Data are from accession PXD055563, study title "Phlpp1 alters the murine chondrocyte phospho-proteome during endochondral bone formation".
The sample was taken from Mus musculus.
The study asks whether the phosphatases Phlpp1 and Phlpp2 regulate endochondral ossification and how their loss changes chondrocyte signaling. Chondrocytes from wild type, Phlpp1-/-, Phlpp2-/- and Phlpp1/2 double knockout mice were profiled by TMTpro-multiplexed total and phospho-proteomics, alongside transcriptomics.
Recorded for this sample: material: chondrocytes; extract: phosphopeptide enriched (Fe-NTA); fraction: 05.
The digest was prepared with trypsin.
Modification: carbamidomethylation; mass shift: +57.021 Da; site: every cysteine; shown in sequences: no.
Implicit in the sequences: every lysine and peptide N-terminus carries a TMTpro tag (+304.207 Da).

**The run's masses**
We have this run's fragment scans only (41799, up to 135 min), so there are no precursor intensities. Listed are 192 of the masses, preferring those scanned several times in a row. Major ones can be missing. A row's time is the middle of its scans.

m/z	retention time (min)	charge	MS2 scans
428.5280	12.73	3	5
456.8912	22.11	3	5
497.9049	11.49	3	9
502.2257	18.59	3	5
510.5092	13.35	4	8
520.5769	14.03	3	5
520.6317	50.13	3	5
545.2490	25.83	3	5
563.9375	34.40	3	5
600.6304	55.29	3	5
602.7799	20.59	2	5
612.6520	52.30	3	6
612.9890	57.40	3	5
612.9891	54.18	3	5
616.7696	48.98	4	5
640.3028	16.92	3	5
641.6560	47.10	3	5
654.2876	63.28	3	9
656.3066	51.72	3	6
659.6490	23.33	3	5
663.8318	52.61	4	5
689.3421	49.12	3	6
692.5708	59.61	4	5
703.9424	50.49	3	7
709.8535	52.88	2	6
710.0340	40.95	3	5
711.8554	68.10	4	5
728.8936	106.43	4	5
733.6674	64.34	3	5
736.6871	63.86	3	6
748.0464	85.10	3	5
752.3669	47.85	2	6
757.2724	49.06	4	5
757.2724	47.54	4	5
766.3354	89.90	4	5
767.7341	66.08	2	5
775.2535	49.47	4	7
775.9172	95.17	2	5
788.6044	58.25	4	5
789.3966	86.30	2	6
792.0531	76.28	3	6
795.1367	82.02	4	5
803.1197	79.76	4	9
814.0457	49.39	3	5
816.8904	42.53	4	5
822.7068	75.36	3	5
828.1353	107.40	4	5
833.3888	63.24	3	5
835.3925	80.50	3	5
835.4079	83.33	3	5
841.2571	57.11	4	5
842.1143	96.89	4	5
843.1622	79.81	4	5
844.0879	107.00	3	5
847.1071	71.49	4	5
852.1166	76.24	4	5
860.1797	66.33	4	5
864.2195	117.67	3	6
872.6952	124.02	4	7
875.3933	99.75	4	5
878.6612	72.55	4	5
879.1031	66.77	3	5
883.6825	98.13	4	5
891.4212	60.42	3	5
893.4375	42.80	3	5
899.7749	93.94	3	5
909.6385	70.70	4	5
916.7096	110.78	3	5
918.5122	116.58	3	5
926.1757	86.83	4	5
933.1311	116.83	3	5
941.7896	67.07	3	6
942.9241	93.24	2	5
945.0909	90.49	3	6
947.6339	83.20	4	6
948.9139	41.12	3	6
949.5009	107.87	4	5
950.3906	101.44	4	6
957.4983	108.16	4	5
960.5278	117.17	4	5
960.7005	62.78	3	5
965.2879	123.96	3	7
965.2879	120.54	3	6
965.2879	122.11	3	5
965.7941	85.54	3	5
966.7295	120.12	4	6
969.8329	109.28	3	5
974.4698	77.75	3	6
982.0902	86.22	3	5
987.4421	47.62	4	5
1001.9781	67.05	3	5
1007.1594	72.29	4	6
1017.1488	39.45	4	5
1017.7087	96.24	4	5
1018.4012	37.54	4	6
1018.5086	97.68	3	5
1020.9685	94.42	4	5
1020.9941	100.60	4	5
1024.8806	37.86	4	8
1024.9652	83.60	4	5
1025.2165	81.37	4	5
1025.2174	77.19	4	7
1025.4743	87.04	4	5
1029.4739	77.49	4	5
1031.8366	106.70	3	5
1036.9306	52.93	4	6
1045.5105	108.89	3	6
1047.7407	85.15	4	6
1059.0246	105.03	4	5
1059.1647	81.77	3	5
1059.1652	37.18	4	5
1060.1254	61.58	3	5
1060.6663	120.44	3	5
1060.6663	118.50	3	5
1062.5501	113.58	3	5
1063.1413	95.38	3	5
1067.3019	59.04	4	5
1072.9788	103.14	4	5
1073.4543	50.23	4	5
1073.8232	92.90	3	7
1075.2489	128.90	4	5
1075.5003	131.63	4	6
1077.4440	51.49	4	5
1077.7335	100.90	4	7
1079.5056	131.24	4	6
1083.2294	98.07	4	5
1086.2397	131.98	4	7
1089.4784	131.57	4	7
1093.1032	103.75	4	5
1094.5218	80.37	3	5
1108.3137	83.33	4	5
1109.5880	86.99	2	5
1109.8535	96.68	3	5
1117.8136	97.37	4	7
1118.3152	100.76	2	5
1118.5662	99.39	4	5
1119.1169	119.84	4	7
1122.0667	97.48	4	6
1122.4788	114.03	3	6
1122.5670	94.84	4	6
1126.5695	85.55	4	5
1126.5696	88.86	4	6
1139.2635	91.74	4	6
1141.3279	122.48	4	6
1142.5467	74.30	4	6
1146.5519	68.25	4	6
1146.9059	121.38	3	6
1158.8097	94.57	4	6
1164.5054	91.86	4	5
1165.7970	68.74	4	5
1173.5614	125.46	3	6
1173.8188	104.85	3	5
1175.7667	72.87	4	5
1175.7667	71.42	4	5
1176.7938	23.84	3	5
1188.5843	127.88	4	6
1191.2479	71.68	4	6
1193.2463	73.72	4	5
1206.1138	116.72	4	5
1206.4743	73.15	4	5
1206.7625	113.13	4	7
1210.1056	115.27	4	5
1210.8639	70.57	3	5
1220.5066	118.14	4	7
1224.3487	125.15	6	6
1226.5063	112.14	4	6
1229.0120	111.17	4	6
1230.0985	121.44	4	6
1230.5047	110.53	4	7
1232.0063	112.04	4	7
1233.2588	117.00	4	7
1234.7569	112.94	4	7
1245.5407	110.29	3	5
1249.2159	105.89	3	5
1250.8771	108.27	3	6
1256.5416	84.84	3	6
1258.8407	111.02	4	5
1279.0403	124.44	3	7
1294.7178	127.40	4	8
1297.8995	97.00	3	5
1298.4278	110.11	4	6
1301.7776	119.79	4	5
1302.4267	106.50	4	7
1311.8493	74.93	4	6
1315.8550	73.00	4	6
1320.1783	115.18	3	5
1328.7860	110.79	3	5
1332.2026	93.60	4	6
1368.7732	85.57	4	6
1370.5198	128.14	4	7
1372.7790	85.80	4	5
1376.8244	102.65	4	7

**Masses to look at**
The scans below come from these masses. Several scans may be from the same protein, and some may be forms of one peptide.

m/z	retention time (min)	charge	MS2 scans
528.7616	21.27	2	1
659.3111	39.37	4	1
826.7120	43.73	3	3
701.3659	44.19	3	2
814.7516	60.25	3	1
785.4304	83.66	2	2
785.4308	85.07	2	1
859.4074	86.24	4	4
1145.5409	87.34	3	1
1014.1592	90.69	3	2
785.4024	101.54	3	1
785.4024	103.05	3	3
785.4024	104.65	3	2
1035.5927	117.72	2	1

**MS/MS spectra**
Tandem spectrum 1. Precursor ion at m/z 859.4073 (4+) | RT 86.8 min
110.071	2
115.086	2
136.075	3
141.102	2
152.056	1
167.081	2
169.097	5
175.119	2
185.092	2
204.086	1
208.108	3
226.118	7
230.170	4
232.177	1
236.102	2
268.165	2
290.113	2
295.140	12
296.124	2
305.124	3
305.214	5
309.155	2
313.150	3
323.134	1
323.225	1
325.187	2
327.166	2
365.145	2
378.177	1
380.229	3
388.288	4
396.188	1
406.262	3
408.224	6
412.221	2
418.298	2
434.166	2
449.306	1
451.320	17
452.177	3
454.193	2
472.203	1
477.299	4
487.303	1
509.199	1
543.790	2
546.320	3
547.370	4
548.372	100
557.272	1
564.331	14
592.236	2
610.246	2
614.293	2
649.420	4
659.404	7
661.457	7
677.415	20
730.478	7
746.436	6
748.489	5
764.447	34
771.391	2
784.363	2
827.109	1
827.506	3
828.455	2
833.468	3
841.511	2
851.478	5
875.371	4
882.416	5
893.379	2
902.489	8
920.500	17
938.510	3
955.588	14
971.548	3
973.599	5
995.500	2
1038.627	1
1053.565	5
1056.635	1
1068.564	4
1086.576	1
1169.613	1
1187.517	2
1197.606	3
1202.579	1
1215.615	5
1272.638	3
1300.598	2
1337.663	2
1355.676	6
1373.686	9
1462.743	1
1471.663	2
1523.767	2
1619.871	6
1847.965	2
Rank 1: TASISSS(+79.97)PSEGTPAVGSYGCTPQS(+79.97)LPK
Posterior probability: 20%
Not ruled out: TASISSSPS(+79.97)EGTPAVGSYGCTPQS(+79.97)LPK (confidence 20%); TASISSSPSEGT(+79.97)PAVGSYGCTPQS(+79.97)LPK (confidence 10%); TASISSSPS(+79.97)EGTPAVGSYGCT(+79.97)PQSLPK (confidence 10%)
Source protein: La-related protein 1 (Larp1, Q6ZQ58), if the peptide is right
Fragment assignments (first sequence): 136.075 = immonium Y, 141.102 = internal PA-CO, 167.081 = internal PS-H2O, 169.097 = internal PA, 185.092 = internal PS, 226.118 = internal PQ, 268.165 = internal PAV, 305.214 = whole tag, 309.155 = internal TPQ-H2O, 325.187 = internal PAVG, 327.166 = internal TPQ, 365.145 = internal GSYG, 406.262 = b1, 412.221 = internal PAVGS, 449.306 = a2, 451.320 = y1, 472.203 = internal PSEGT, 477.299 = b2, 546.320 = b3-H2O, 548.372 = y2, 564.331 = b3, 649.420 = a4, 659.404 = b4-H2O, 661.457 = y3, 677.415 = b4, 730.478 = y4-H3PO4, 746.436 = b5-H2O, 764.447 = b5, 828.455 = y4, 833.468 = b6-H2O, 851.478 = b6, 920.500 = b7-H3PO4, 938.510 = y5-H2O, 955.588 = y6-H3PO4, 1053.565 = y6, 1056.635 = y7-H3PO4, 1471.663 = b12-H2O, 1847.965 = y15-H3PO4

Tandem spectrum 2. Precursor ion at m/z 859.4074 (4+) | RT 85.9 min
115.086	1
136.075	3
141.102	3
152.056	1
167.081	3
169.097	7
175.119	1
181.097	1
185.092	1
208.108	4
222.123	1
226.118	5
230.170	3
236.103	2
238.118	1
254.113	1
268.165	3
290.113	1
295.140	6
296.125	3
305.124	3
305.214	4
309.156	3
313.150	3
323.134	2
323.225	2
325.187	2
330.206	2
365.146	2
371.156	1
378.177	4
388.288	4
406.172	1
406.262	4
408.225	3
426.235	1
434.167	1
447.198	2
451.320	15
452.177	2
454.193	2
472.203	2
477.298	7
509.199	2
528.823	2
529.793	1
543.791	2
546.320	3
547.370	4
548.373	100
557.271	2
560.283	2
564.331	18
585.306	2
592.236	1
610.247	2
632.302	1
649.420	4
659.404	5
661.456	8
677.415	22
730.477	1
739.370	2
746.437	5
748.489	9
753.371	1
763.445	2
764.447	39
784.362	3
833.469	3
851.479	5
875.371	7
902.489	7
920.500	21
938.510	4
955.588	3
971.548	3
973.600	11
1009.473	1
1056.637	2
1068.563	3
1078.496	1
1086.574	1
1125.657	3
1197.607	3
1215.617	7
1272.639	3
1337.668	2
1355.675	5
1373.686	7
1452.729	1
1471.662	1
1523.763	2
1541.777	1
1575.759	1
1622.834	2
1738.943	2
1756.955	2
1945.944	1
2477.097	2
Rank 1: TASISSSPS(+79.97)EGTPAVGSYGCT(+79.97)PQSLPK
Posterior probability: 45%
Not ruled out: TASISSSPSEGT(+79.97)PAVGSYGCT(+79.97)PQSLPK (confidence 30%); TASISSS(+79.97)PSEGTPAVGSYGCT(+79.97)PQSLPK (confidence 10%)
Source protein: La-related protein 1 (Larp1, Q6ZQ58)
Fragment assignments (first sequence): 136.075 = immonium Y, 141.102 = internal PA-CO, 167.081 = internal SP-H2O, 169.097 = internal PA, 185.092 = internal SP, 226.118 = internal PQ, 268.165 = internal PAV, 295.140 = internal PQS-H2O, 305.214 = whole tag, 313.150 = internal PQS, 325.187 = internal PAVG, 365.146 = internal GSYG, 406.262 = b1, 426.235 = internal PQSL, 451.320 = y1, 477.298 = b2, 528.823 = y7-H3PO4++, 546.320 = b3-H2O, 548.373 = y2, 564.331 = b3, 649.420 = a4, 659.404 = b4-H2O, 661.456 = y3, 677.415 = b4, 730.477 = y4-H2O, 746.437 = b5-H2O, 748.489 = y4, 764.447 = b5, 833.469 = b6-H2O, 851.479 = b6, 920.500 = b7-H2O, 938.510 = b7, 955.588 = y6-H2O, 973.600 = y6, 1056.637 = y7-H3PO4, 1471.662 = b12-H2O, 1945.944 = y15

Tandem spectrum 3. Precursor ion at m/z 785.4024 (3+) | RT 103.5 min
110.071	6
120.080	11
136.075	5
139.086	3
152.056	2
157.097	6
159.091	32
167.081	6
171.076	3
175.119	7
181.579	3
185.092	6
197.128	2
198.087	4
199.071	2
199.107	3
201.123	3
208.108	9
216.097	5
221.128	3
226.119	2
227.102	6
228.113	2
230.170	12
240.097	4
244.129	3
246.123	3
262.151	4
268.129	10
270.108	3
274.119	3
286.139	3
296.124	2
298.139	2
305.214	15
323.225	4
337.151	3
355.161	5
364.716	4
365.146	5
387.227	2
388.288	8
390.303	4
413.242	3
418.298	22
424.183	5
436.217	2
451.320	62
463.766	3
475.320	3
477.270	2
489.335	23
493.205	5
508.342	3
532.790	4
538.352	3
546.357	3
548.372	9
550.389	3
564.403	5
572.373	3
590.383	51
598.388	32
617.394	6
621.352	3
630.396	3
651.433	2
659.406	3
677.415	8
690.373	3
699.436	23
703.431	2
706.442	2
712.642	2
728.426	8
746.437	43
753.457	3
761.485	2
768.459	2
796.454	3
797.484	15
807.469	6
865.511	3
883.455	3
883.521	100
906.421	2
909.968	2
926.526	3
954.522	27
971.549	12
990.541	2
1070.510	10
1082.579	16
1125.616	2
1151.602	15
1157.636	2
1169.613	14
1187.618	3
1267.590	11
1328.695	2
Rank 1: LATSS(+79.97)PEQSWPSTFK
Posterior probability: 95%
Not ruled out: none
Source protein: Protein PML (Pml, Q60953)
Fragment assignments: 120.080 = immonium F, 157.097 = internal PS-CO, 159.091 = immonium W, 167.081 = internal PS-H2O, 185.092 = internal PS, 198.087 = internal QS-H2O, 199.107 = internal PE-CO, 216.097 = internal QS, 227.102 = internal PE, 246.123 = internal SW-CO, 268.129 = internal PST-H2O, 274.119 = internal SW, 286.139 = internal PST, 305.214 = whole tag, 337.151 = internal PEQ-H2O, 355.161 = internal PEQ, 390.303 = a1, 418.298 = b1, 451.320 = y1, 489.335 = b2, 572.373 = b3-H2O, 590.383 = b3, 598.388 = y2, 659.406 = b4-H2O, 677.415 = b4, 699.436 = y3, 746.437 = b5-H3PO4, 768.459 = y4-H2O, 865.511 = y5-H2O, 883.521 = y5, 1070.510 = b7, 1187.618 = b9-H3PO4, 1267.590 = b9-H2O

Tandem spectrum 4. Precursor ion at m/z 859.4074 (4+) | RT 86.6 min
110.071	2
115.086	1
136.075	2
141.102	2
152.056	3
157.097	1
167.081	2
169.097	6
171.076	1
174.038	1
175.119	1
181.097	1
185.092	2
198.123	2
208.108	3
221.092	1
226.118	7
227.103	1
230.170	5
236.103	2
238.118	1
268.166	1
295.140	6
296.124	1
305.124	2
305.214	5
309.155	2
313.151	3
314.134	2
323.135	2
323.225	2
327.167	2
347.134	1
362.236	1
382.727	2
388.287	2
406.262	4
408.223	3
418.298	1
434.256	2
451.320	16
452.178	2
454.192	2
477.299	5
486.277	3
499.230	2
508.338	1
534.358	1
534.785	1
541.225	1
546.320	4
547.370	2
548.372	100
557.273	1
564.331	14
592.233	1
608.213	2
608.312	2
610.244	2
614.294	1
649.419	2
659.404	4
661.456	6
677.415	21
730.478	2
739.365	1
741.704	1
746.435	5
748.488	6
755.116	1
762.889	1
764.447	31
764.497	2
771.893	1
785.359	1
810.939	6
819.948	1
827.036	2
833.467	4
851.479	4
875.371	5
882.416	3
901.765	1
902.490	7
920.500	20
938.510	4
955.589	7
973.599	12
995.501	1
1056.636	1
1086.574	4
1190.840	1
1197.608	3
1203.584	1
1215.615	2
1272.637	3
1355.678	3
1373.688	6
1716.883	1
Rank 1: TASISSSPSEGT(+79.97)PAVGSYGCT(+79.97)PQSLPK
Posterior probability: 30%
Not ruled out: TASISSSPSEGTPAVGS(+79.97)YGCT(+79.97)PQSLPK (confidence 10%); TASISSSPS(+79.97)EGTPAVGSYGCT(+79.97)PQSLPK (confidence 10%); TASISSSPS(+79.97)EGT(+79.97)PAVGSYGCTPQSLPK (confidence 10%)
Source protein: La-related protein 1 (Larp1, Q6ZQ58), if the peptide is right
Fragment assignments (first sequence): 136.075 = immonium Y, 141.102 = internal PA-CO, 157.097 = internal VG, 167.081 = internal SP-H2O, 169.097 = internal PA, 185.092 = internal SP, 198.123 = internal PQ-CO, 221.092 = internal YG, 226.118 = internal PQ, 268.166 = internal PAV, 295.140 = internal PQS-H2O, 296.124 = internal PSE-H2O, 305.214 = whole tag, 313.151 = internal PQS, 314.134 = internal PSE, 406.262 = b1, 451.320 = y1, 477.299 = b2, 546.320 = b3-H2O, 548.372 = y2, 564.331 = b3, 649.419 = a4, 659.404 = b4-H2O, 661.456 = y3, 677.415 = b4, 730.478 = y4-H2O, 746.435 = b5-H2O, 748.488 = y4, 764.447 = b5, 833.467 = b6-H2O, 851.479 = b6, 920.500 = b7-H2O, 938.510 = b7, 955.589 = y6-H2O, 973.599 = y6, 1056.636 = y7-H3PO4

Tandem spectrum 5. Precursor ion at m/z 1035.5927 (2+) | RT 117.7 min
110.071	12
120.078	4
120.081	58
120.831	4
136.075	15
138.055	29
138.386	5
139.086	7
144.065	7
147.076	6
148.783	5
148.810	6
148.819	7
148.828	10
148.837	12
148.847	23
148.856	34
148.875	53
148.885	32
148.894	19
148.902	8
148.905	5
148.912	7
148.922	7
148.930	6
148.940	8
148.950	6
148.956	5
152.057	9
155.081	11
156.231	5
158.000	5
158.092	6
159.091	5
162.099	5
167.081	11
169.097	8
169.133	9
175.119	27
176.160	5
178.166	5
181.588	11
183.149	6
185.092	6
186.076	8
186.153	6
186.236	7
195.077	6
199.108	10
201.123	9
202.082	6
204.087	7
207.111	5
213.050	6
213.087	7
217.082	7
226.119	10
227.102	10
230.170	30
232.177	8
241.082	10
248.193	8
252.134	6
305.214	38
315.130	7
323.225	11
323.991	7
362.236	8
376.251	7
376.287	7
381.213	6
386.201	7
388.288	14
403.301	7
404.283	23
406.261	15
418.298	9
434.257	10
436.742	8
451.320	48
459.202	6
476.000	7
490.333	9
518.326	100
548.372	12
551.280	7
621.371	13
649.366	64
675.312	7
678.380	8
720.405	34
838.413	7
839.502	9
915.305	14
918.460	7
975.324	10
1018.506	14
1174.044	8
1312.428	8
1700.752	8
Rank 1: no confident match

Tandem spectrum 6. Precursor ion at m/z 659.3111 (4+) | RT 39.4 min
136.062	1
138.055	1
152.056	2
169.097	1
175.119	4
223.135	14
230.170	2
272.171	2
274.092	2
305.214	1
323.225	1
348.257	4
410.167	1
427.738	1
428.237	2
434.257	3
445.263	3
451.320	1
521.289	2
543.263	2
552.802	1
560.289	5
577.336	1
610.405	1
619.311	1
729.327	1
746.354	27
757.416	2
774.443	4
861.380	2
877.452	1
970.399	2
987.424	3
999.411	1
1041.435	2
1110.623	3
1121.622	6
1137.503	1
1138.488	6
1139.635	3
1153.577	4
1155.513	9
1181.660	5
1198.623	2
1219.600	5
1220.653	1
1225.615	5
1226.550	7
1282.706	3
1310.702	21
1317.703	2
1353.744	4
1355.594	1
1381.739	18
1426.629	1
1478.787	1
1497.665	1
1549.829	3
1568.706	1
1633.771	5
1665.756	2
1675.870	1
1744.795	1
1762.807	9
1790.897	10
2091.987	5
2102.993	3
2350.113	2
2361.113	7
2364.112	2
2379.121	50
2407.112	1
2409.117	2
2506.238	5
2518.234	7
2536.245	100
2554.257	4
Rank 1: ESPRPPAAAEAPAGS(+79.97)DGEDGGRR
Posterior probability: 99%
Not ruled out: none
Source protein: La-related protein 1 (Larp1, Q6ZQ58)
Fragment assignments: 169.097 = internal PA, 175.119 = y1, 223.135 = y4++, 305.214 = whole tag, 427.738 = b5-NH3++, 428.237 = y4-NH3, 434.257 = b1, 445.263 = y4, 521.289 = b2, 543.263 = y5-NH3, 560.289 = y5, 729.327 = y7-NH3, 746.354 = y7, 757.416 = b4-NH3, 774.443 = b4, 861.380 = y8, 987.424 = y10-H3PO4, 1110.623 = b8, 1155.513 = y12-H3PO4, 1181.660 = b9, 1226.550 = y13-H3PO4, 1282.706 = a10, 1310.702 = b10, 1353.744 = a11, 1355.594 = y14-H3PO4, 1381.739 = b11, 1426.629 = y15-H3PO4, 1478.787 = b12, 1497.665 = y16-H3PO4, 1549.829 = b13, 1568.706 = y17-H3PO4, 1665.756 = y18-H3PO4, 1675.870 = b15-H3PO4, 1762.807 = y19-H3PO4, 1790.897 = b16-H3PO4, 2091.987 = b19-H3PO4, 2102.993 = y22-H3PO4

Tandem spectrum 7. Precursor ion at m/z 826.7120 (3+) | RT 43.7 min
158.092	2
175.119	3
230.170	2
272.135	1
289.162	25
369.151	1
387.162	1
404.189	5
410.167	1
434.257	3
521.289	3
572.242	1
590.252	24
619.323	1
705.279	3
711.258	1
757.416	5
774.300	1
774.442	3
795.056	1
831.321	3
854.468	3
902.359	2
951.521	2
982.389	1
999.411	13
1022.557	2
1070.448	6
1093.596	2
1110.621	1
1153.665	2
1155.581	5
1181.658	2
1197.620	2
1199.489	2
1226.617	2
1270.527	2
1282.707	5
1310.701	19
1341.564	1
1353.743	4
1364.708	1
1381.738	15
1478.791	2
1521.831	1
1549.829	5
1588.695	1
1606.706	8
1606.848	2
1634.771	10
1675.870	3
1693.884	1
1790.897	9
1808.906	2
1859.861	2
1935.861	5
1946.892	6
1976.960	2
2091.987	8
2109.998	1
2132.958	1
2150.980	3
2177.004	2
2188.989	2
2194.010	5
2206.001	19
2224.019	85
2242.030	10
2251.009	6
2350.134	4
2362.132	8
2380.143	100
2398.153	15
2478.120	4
Compared with scan 6, this peptide measures about 156.10 Da lighter. Shared peaks include that scan's b4, b8, b9, b10, b11, b12, b13 and y1. Shifted by that mass: that scan's y4 to 289.162 (y3 here), y5 to 404.189 (y4 here), y7 to 590.252 (y6 here), y8 to 705.279 (y7 here).
Rank 1: ESPRPPAAAEAPAGS(+79.97)DGEDGGR
Posterior probability: 99%
Not ruled out: none
Source protein: La-related protein 1 (Larp1, Q6ZQ58)
Fragment assignments: 158.092 = y1-NH3, 175.119 = y1, 272.135 = y3-NH3, 289.162 = y3, 387.162 = y4-NH3, 404.189 = y4, 434.257 = b1, 521.289 = b2, 572.242 = y6-H2O, 590.252 = y6, 705.279 = y7, 757.416 = b4-NH3, 774.300 = y8-H3PO4, 774.442 = b4, 831.321 = y9-H3PO4, 854.468 = b5-NH3, 902.359 = y10-H3PO4, 951.521 = b6-NH3, 999.411 = y11-H3PO4, 1022.557 = b7-NH3, 1070.448 = y12-H3PO4, 1093.596 = b8-NH3, 1110.621 = b8, 1153.665 = a9, 1181.658 = b9, 1199.489 = y13-H3PO4, 1270.527 = y14-H3PO4, 1282.707 = a10, 1310.701 = b10, 1341.564 = y15-H3PO4, 1353.743 = a11, 1364.708 = b11-NH3, 1381.738 = b11, 1478.791 = b12, 1521.831 = a13, 1549.829 = b13, 1606.706 = y18-H3PO4, 1606.848 = b14, 1675.870 = b15-H3PO4, 1790.897 = b16-H3PO4, 1859.861 = y20-H3PO4, 1946.892 = y21-H3PO4, 1976.960 = b18-H3PO4, 2091.987 = b19-H3PO4, 2478.120 = parent

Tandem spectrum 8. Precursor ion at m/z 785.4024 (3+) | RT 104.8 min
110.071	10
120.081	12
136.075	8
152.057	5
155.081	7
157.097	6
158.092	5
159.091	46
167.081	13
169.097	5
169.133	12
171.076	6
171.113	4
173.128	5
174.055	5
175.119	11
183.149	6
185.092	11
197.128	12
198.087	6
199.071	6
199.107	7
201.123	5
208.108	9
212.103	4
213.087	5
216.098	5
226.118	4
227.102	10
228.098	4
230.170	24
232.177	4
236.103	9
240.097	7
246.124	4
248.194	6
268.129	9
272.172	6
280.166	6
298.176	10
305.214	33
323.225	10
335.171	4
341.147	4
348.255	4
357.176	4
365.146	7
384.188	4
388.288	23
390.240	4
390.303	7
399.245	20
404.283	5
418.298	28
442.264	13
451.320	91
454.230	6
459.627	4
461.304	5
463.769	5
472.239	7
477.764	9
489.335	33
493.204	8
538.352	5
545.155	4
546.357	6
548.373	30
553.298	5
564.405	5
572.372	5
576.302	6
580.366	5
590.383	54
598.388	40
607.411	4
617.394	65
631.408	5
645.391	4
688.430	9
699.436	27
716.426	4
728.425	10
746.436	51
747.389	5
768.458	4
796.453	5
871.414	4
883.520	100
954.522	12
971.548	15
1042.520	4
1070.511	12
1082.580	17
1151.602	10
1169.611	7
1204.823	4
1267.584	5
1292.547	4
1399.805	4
Same precursor as scan 3. Recurring here: that scan's b1, b2, b3, b7, y1, y2, y3 and y5.
Rank 1: LATSS(+79.97)PEQSWPSTFK
Posterior probability: 85%
Not ruled out: LATS(+79.97)SPEQSWPSTFK (confidence 15%)
Source protein: Protein PML (Pml, Q60953)
Fragment assignments (first sequence): 120.081 = immonium F, 157.097 = internal PS-CO, 159.091 = immonium W, 167.081 = internal PS-H2O, 185.092 = internal PS, 198.087 = internal QS-H2O, 199.107 = internal PE-CO, 216.098 = internal QS, 227.102 = internal PE, 305.214 = whole tag, 390.303 = a1, 418.298 = b1, 442.264 = y5++, 451.320 = y1, 489.335 = b2, 572.372 = b3-H2O, 590.383 = b3, 598.388 = y2, 699.436 = y3, 746.436 = b5-H3PO4, 747.389 = y10-NH3++, 768.458 = y4-H2O, 883.520 = y5, 1042.520 = a7, 1070.511 = b7, 1267.584 = b9-H2O

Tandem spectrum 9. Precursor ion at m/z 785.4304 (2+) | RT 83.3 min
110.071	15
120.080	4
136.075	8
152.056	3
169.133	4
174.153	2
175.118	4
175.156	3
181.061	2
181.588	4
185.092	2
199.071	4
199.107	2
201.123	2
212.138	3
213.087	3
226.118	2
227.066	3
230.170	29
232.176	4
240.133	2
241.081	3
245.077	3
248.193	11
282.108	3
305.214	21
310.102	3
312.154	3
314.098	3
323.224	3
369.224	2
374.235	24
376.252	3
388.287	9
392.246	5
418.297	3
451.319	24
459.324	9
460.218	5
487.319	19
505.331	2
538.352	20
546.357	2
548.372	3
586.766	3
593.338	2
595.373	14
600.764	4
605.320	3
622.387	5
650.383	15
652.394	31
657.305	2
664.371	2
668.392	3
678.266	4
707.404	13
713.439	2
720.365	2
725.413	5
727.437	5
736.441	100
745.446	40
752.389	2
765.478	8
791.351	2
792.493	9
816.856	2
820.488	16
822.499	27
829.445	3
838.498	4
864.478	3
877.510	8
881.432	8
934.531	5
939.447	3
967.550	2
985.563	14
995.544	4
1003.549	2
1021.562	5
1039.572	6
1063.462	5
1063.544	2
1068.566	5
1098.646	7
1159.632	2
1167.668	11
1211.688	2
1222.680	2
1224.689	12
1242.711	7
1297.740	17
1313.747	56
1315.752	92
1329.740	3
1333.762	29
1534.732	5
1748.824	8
Rank 1: S(+79.97)LYGLGGSK
Posterior probability: 99%
Not ruled out: none
Source protein: Keratin, type II cytoskeletal 6A (KRT6A, P02538, Homo sapiens) (or a close relative), a common contaminant
Fragment assignments: 136.075 = immonium Y, 305.214 = whole tag, 374.235 = y5-H2O++, 451.319 = y1, 487.319 = b2-H3PO4, 538.352 = y2, 595.373 = y3, 650.383 = b3-H3PO4, 652.394 = y4, 707.404 = b4-H3PO4, 720.365 = a3, 736.441 = parent-H3PO4++, 765.478 = y5, 820.488 = b5-H3PO4, 822.499 = y6, 877.510 = b6-H3PO4, 934.531 = b7-H3PO4, 967.550 = y7-H2O, 985.563 = y7, 1021.562 = b8-H3PO4, 1098.646 = y8

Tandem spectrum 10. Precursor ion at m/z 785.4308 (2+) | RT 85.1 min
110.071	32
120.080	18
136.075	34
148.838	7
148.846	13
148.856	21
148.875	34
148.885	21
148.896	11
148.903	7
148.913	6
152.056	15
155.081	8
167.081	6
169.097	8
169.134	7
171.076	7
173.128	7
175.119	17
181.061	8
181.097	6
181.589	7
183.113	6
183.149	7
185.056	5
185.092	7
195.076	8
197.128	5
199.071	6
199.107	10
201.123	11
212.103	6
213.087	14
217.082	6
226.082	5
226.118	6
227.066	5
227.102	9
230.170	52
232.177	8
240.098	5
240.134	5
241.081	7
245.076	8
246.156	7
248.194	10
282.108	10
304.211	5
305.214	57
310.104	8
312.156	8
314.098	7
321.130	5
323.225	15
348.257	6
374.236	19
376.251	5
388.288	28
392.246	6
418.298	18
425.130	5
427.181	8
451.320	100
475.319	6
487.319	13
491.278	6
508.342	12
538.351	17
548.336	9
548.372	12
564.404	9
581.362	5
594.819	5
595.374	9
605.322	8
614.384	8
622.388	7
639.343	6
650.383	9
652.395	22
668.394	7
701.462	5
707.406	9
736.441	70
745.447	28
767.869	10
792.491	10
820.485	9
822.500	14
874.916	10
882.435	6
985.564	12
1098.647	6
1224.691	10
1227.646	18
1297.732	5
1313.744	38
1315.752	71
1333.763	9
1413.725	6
Same precursor as scan 9, but 2 min later. Recurring here: scan 9's y1, y2, y3, y4, y6, y7 and y8.
Rank 1: S(+79.97)LYGLGGSK
Posterior probability: 99%
Not ruled out: none
Source protein: Keratin, type II cytoskeletal 6A (KRT6A, P02538, Homo sapiens) (or a close relative), a common contaminant
Fragment assignments: 136.075 = immonium Y, 305.214 = whole tag, 374.236 = y5-H2O++, 451.320 = y1, 487.319 = b2-H3PO4, 538.351 = y2, 595.374 = y3, 650.383 = b3-H3PO4, 652.395 = y4, 707.406 = b4-H3PO4, 736.441 = parent-H3PO4++, 820.485 = b5-H3PO4, 822.500 = y6, 985.564 = y7, 1098.647 = y8

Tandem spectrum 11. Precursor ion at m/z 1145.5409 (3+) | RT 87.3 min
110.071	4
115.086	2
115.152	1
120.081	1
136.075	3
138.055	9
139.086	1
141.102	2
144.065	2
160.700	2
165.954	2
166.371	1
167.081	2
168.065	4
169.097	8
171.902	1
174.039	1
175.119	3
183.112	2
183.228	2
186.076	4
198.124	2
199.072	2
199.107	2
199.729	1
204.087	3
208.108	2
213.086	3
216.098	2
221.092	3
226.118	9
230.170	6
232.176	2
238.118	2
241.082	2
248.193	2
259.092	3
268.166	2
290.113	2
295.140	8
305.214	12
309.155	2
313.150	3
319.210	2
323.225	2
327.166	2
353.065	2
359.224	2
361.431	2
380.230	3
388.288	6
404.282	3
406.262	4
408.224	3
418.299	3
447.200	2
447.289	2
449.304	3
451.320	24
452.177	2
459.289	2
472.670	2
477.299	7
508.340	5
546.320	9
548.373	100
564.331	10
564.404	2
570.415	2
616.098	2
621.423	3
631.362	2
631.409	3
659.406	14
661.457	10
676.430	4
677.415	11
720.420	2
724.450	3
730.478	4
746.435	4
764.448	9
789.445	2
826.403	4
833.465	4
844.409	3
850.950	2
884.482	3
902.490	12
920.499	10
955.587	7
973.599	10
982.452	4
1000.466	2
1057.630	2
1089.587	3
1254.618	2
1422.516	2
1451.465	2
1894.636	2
Rank 1: TASISSS(+79.97)PSEGT(+79.97)PAVGSYGCTPQSLPK
Posterior probability: 10%
Not ruled out: TASISSS(+79.97)PSEGTPAVGSYGCT(+79.97)PQSLPK (confidence 10%); TASISS(+79.97)SPSEGT(+79.97)PAVGSYGCTPQSLPK (confidence 10%); TASISS(+79.97)SPSEGTPAVGSYGCT(+79.97)PQSLPK (confidence 10%)
Source protein: La-related protein 1 (Larp1, Q6ZQ58), if the peptide is right
Fragment assignments (first sequence): 136.075 = immonium Y, 141.102 = internal PA-CO, 169.097 = internal PA, 198.124 = internal PQ-CO, 199.107 = internal TP, 216.098 = internal QS, 221.092 = internal YG, 226.118 = internal PQ, 268.166 = internal PAV, 295.140 = internal PQS-H2O, 305.214 = whole tag, 309.155 = internal TPQ-H2O, 313.150 = internal PQS, 327.166 = internal TPQ, 406.262 = b1, 449.304 = a2, 451.320 = y1, 459.289 = b2-H2O, 477.299 = b2, 546.320 = b3-H2O, 548.373 = y2, 564.331 = b3, 659.406 = b4-H2O, 661.457 = y3, 677.415 = b4, 730.478 = y4-H2O, 746.435 = b5-H2O, 764.448 = b5, 833.465 = b6-H2O, 920.499 = b7-H3PO4, 955.587 = y6-H2O, 973.599 = y6, 1000.466 = b7-H2O, 1057.630 = y7-NH3

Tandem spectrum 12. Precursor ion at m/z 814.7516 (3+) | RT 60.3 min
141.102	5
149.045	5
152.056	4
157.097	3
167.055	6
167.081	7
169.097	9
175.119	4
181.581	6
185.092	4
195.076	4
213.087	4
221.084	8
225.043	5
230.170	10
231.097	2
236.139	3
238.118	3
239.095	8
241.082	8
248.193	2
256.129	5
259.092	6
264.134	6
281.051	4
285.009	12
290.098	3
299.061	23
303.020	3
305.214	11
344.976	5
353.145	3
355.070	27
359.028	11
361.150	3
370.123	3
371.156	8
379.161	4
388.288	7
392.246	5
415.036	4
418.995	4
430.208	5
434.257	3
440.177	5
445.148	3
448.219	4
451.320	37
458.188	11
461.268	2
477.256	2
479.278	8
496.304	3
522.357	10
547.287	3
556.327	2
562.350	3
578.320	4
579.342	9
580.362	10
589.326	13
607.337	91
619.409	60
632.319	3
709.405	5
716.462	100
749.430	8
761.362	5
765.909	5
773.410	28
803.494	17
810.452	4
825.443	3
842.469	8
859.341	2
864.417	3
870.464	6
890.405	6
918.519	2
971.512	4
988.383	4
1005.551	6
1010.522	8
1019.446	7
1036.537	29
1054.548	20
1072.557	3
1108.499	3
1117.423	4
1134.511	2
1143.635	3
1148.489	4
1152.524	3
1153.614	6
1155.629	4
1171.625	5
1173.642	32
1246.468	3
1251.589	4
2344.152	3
Rank 1: SSQPS(+79.97)PTTVPASDSPPAK
Posterior probability: 98%
Not ruled out: none
Source protein: MAP7 domain-containing protein 1 (Map7d1, A2AJI0)
Fragment assignments: 141.102 = internal PA-CO, 157.097 = internal SP-CO, 167.081 = internal SP-H2O, 169.097 = internal PA, 185.092 = internal SP, 238.118 = internal PAS-H2O, 256.129 = internal PAS, 290.098 = internal SDS, 305.214 = whole tag, 371.156 = internal PASD, 392.246 = b1, 451.320 = y1, 458.188 = internal PASDS, 461.268 = b2-H2O, 479.278 = b2, 522.357 = y2, 578.320 = y9-H2O++, 579.342 = a3, 589.326 = b3-H2O, 607.337 = b3, 619.409 = y3, 716.462 = y4, 773.410 = b5-H3PO4, 803.494 = y5, 870.464 = b6-H3PO4, 918.519 = y6, 971.512 = b7-H3PO4, 1005.551 = y7, 1072.557 = b8-H3PO4, 1152.524 = b8-H2O, 1155.629 = y9-H2O, 1171.625 = b9-H3PO4, 1173.642 = y9, 1251.589 = b9-H2O

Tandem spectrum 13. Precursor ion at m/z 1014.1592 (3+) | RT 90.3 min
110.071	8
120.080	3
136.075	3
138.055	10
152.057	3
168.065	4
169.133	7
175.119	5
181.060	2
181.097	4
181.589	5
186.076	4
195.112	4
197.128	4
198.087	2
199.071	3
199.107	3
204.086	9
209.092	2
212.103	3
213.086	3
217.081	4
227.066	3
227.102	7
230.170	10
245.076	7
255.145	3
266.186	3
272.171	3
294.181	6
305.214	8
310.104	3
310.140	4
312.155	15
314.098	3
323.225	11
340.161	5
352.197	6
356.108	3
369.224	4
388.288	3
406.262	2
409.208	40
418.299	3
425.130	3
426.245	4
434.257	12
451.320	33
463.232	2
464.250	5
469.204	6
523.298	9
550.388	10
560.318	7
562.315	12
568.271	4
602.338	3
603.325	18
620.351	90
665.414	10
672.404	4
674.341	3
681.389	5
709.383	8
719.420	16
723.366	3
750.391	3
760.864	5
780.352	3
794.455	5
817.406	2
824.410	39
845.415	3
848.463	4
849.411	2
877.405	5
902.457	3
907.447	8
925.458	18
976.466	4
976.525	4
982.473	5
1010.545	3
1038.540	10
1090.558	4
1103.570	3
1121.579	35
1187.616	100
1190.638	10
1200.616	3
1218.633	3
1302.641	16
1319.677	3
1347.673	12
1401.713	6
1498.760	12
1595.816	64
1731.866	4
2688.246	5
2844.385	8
Rank 1: EQFDTLT(+79.97)PEPPVDPNQEVPPGPPR
Posterior probability: 99%
Not ruled out: none
Source protein: La-related protein 1 (Larp1, Q6ZQ58)
Fragment assignments: 120.080 = immonium F, 169.133 = internal PV-CO, 175.119 = y1, 195.112 = internal PP, 197.128 = internal PV, 199.071 = internal DT-H2O, 199.107 = internal PE-CO, 209.092 = internal PE-H2O, 212.103 = internal PN, 213.086 = internal DP, 217.081 = internal DT, 227.102 = internal PE, 255.145 = y2-NH3, 272.171 = y2, 294.181 = internal PPV, 305.214 = whole tag, 312.155 = internal PVD, 340.161 = internal PNQ, 352.197 = y3-NH3, 369.224 = y3, 406.262 = a1, 409.208 = internal PPVD, 426.245 = y4, 434.257 = b1, 469.204 = internal PNQE, 523.298 = y5, 562.315 = b2, 568.271 = internal PNQEV, 603.325 = y6-NH3, 620.351 = y6, 681.389 = a3, 709.383 = b3, 719.420 = y7, 824.410 = b4, 848.463 = y8, 902.457 = y17-H2O++, 907.447 = b5-H2O, 925.458 = b5, 976.525 = y9, 1010.545 = a6, 1038.540 = b6, 1090.558 = y10, 1121.579 = b7-H3PO4, 1187.616 = y11, 1218.633 = b8-H3PO4, 1302.641 = y12, 1347.673 = b9-H3PO4, 1401.713 = y13, 1498.760 = y14, 1595.816 = y15

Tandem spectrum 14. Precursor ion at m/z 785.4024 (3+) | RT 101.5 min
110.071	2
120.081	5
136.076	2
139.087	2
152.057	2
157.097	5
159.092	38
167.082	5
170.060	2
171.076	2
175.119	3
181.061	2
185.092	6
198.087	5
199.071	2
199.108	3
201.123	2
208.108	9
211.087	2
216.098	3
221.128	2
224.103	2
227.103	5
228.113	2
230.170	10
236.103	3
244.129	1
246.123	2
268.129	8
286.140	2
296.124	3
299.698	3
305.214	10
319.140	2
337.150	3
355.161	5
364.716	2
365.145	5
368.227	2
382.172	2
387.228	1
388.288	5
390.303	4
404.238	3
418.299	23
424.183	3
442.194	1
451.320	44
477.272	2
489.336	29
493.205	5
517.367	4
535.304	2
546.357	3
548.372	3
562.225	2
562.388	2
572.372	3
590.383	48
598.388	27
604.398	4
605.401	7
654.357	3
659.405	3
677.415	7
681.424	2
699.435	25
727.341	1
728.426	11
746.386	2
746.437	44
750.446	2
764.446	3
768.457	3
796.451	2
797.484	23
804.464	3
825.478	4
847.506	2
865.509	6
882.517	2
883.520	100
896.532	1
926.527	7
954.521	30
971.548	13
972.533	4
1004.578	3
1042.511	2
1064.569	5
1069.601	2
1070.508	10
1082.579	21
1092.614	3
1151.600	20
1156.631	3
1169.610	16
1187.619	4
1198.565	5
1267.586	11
Same precursor as scan 3, but 2 min earlier. The peaks in common include scan 3's b2, b3, b4, b7, y1, y2, y3 and y5.
Rank 1: LATSS(+79.97)PEQSWPSTFK
Posterior probability: 99%
Not ruled out: none
Source protein: Protein PML (Pml, Q60953)
Fragment assignments: 120.081 = immonium F, 157.097 = internal PS-CO, 159.092 = immonium W, 167.082 = internal PS-H2O, 185.092 = internal PS, 198.087 = internal QS-H2O, 199.108 = internal PE-CO, 216.098 = internal QS, 227.103 = internal PE, 268.129 = internal PST-H2O, 286.140 = internal PST, 299.698 = y2++, 305.214 = whole tag, 337.150 = internal PEQ-H2O, 355.161 = internal PEQ, 390.303 = a1, 418.299 = b1, 442.194 = internal PEQS, 451.320 = y1, 489.336 = b2, 535.304 = y6++, 562.388 = a3, 572.372 = b3-H2O, 590.383 = b3, 598.388 = y2, 659.405 = b4-H2O, 677.415 = b4, 681.424 = y3-H2O, 699.435 = y3, 746.437 = b5-H3PO4, 768.457 = y4-H2O, 865.509 = y5-H2O, 883.520 = y5, 972.533 = b7-H3PO4, 1042.511 = a7, 1069.601 = y6, 1070.508 = b7, 1156.631 = y7, 1187.619 = b9-H3PO4, 1198.565 = b8, 1267.586 = b9-H2O

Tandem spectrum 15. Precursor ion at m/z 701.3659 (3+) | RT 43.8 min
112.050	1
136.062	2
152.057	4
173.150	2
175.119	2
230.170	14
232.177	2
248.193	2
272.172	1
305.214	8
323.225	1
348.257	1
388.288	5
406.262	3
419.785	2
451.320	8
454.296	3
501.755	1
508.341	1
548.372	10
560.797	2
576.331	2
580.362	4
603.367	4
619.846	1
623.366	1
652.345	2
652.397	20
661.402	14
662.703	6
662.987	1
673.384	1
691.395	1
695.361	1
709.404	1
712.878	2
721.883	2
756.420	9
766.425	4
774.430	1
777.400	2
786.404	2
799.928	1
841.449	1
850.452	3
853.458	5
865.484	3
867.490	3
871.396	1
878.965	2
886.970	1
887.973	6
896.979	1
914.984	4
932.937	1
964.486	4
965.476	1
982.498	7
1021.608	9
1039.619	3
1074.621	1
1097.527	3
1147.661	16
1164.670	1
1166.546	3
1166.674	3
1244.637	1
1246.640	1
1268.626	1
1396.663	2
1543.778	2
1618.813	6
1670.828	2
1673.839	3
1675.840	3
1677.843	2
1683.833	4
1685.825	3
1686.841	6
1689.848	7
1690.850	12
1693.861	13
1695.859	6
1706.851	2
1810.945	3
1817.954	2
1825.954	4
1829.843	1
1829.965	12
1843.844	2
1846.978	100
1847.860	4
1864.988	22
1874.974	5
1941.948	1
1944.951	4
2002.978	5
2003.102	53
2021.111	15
Rank 1: TKS(+79.97)DESGEEK
Posterior probability: 90%
Not ruled out: none
Source protein: La-related protein 1 (Larp1, Q6ZQ58)
Fragment assignments: 305.214 = whole tag, 406.262 = b1, 419.785 = b2++, 451.320 = y1, 454.296 = b3-H3PO4++, 560.797 = b4++, 576.331 = b5-H3PO4++, 580.362 = y2, 619.846 = b6-H3PO4++, 691.395 = y3-H2O, 695.361 = parent-H2O+++, 709.404 = y3, 712.878 = b8-H3PO4++, 766.425 = y4, 777.400 = b9-H3PO4++, 799.928 = y9-H3PO4++, 853.458 = y5, 964.486 = y6-H2O, 965.476 = y6-NH3, 982.498 = y6, 1097.527 = y7, 1166.546 = y8-H3PO4

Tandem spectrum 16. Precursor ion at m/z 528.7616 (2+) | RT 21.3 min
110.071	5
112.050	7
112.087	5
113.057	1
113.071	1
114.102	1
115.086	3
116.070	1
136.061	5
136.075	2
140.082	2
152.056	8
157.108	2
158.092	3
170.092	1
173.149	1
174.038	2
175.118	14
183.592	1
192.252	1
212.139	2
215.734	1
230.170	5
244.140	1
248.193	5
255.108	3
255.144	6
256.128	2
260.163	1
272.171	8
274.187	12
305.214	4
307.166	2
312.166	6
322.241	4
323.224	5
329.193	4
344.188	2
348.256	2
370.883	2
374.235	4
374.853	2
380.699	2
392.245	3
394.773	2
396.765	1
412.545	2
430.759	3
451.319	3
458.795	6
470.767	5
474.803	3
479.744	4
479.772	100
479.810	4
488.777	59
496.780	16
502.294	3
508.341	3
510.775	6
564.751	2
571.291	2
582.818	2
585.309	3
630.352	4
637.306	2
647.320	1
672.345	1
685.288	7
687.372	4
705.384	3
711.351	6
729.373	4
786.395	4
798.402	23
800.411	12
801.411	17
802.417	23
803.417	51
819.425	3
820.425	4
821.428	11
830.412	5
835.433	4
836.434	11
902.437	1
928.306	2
Rank 1: T(+79.97)ANGGPR
Posterior probability: 65%
Not ruled out: none
Source protein: Regulator of G-protein signaling 20 (Rgs20, Q9QZB1), if the peptide is right
Fragment assignments: 112.087 = immonium R-NH3, 157.108 = y1-H2O, 158.092 = y1-NH3, 175.118 = y1, 255.144 = y2-NH3, 272.171 = y2, 305.214 = whole tag, 312.166 = y3-NH3, 329.193 = y3, 479.772 = parent-H3PO4++, 571.291 = y6, 630.352 = b4-H3PO4, 687.372 = b5-H3PO4

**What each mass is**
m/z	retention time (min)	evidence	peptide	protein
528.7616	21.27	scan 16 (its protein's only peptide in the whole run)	T(+79.97)ANGGPR (uncertain)	Rgs20, if the peptide is right (rests on one peptide)
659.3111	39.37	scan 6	ESPRPPAAAEAPAGS(+79.97)DGEDGGRR	Larp1
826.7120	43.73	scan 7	ESPRPPAAAEAPAGS(+79.97)DGEDGGR	Larp1
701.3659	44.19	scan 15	TKS(+79.97)DESGEEK	Larp1
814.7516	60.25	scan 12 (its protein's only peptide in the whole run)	SSQPS(+79.97)PTTVPASDSPPAK	Map7d1 (rests on one peptide)
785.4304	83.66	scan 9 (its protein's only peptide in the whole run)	S(+79.97)LYGLGGSK	KRT6A of Homo sapiens (or a close relative), a contaminant (rests on one peptide)
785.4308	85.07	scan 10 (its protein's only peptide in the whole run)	S(+79.97)LYGLGGSK	KRT6A of Homo sapiens (or a close relative), a contaminant (rests on one peptide)
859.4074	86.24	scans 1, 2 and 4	TASISSSPS(+79.97)EGTPAVGSYGCT(+79.97)PQSLPK (site uncertain)	Larp1
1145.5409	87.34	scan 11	TASISSS(+79.97)PSEGT(+79.97)PAVGSYGCTPQSLPK (only a guess)	Larp1, if the peptide is right
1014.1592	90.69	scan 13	EQFDTLT(+79.97)PEPPVDPNQEVPPGPPR	Larp1
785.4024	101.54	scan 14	LATSS(+79.97)PEQSWPSTFK	Pml
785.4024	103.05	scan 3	LATSS(+79.97)PEQSWPSTFK	Pml
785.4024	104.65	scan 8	LATSS(+79.97)PEQSWPSTFK (site uncertain)	Pml
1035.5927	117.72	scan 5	not assigned	-

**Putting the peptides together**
- Scans 2, 6, 7, 13 and 15: 5 peptides of La-related protein 1 (Larp1, Q6ZQ58). These scans cover residues 67-89, 196-205, 695-718 and 822-848 of its 1072 residues. Scans 1, 4 and 11 may belong here too.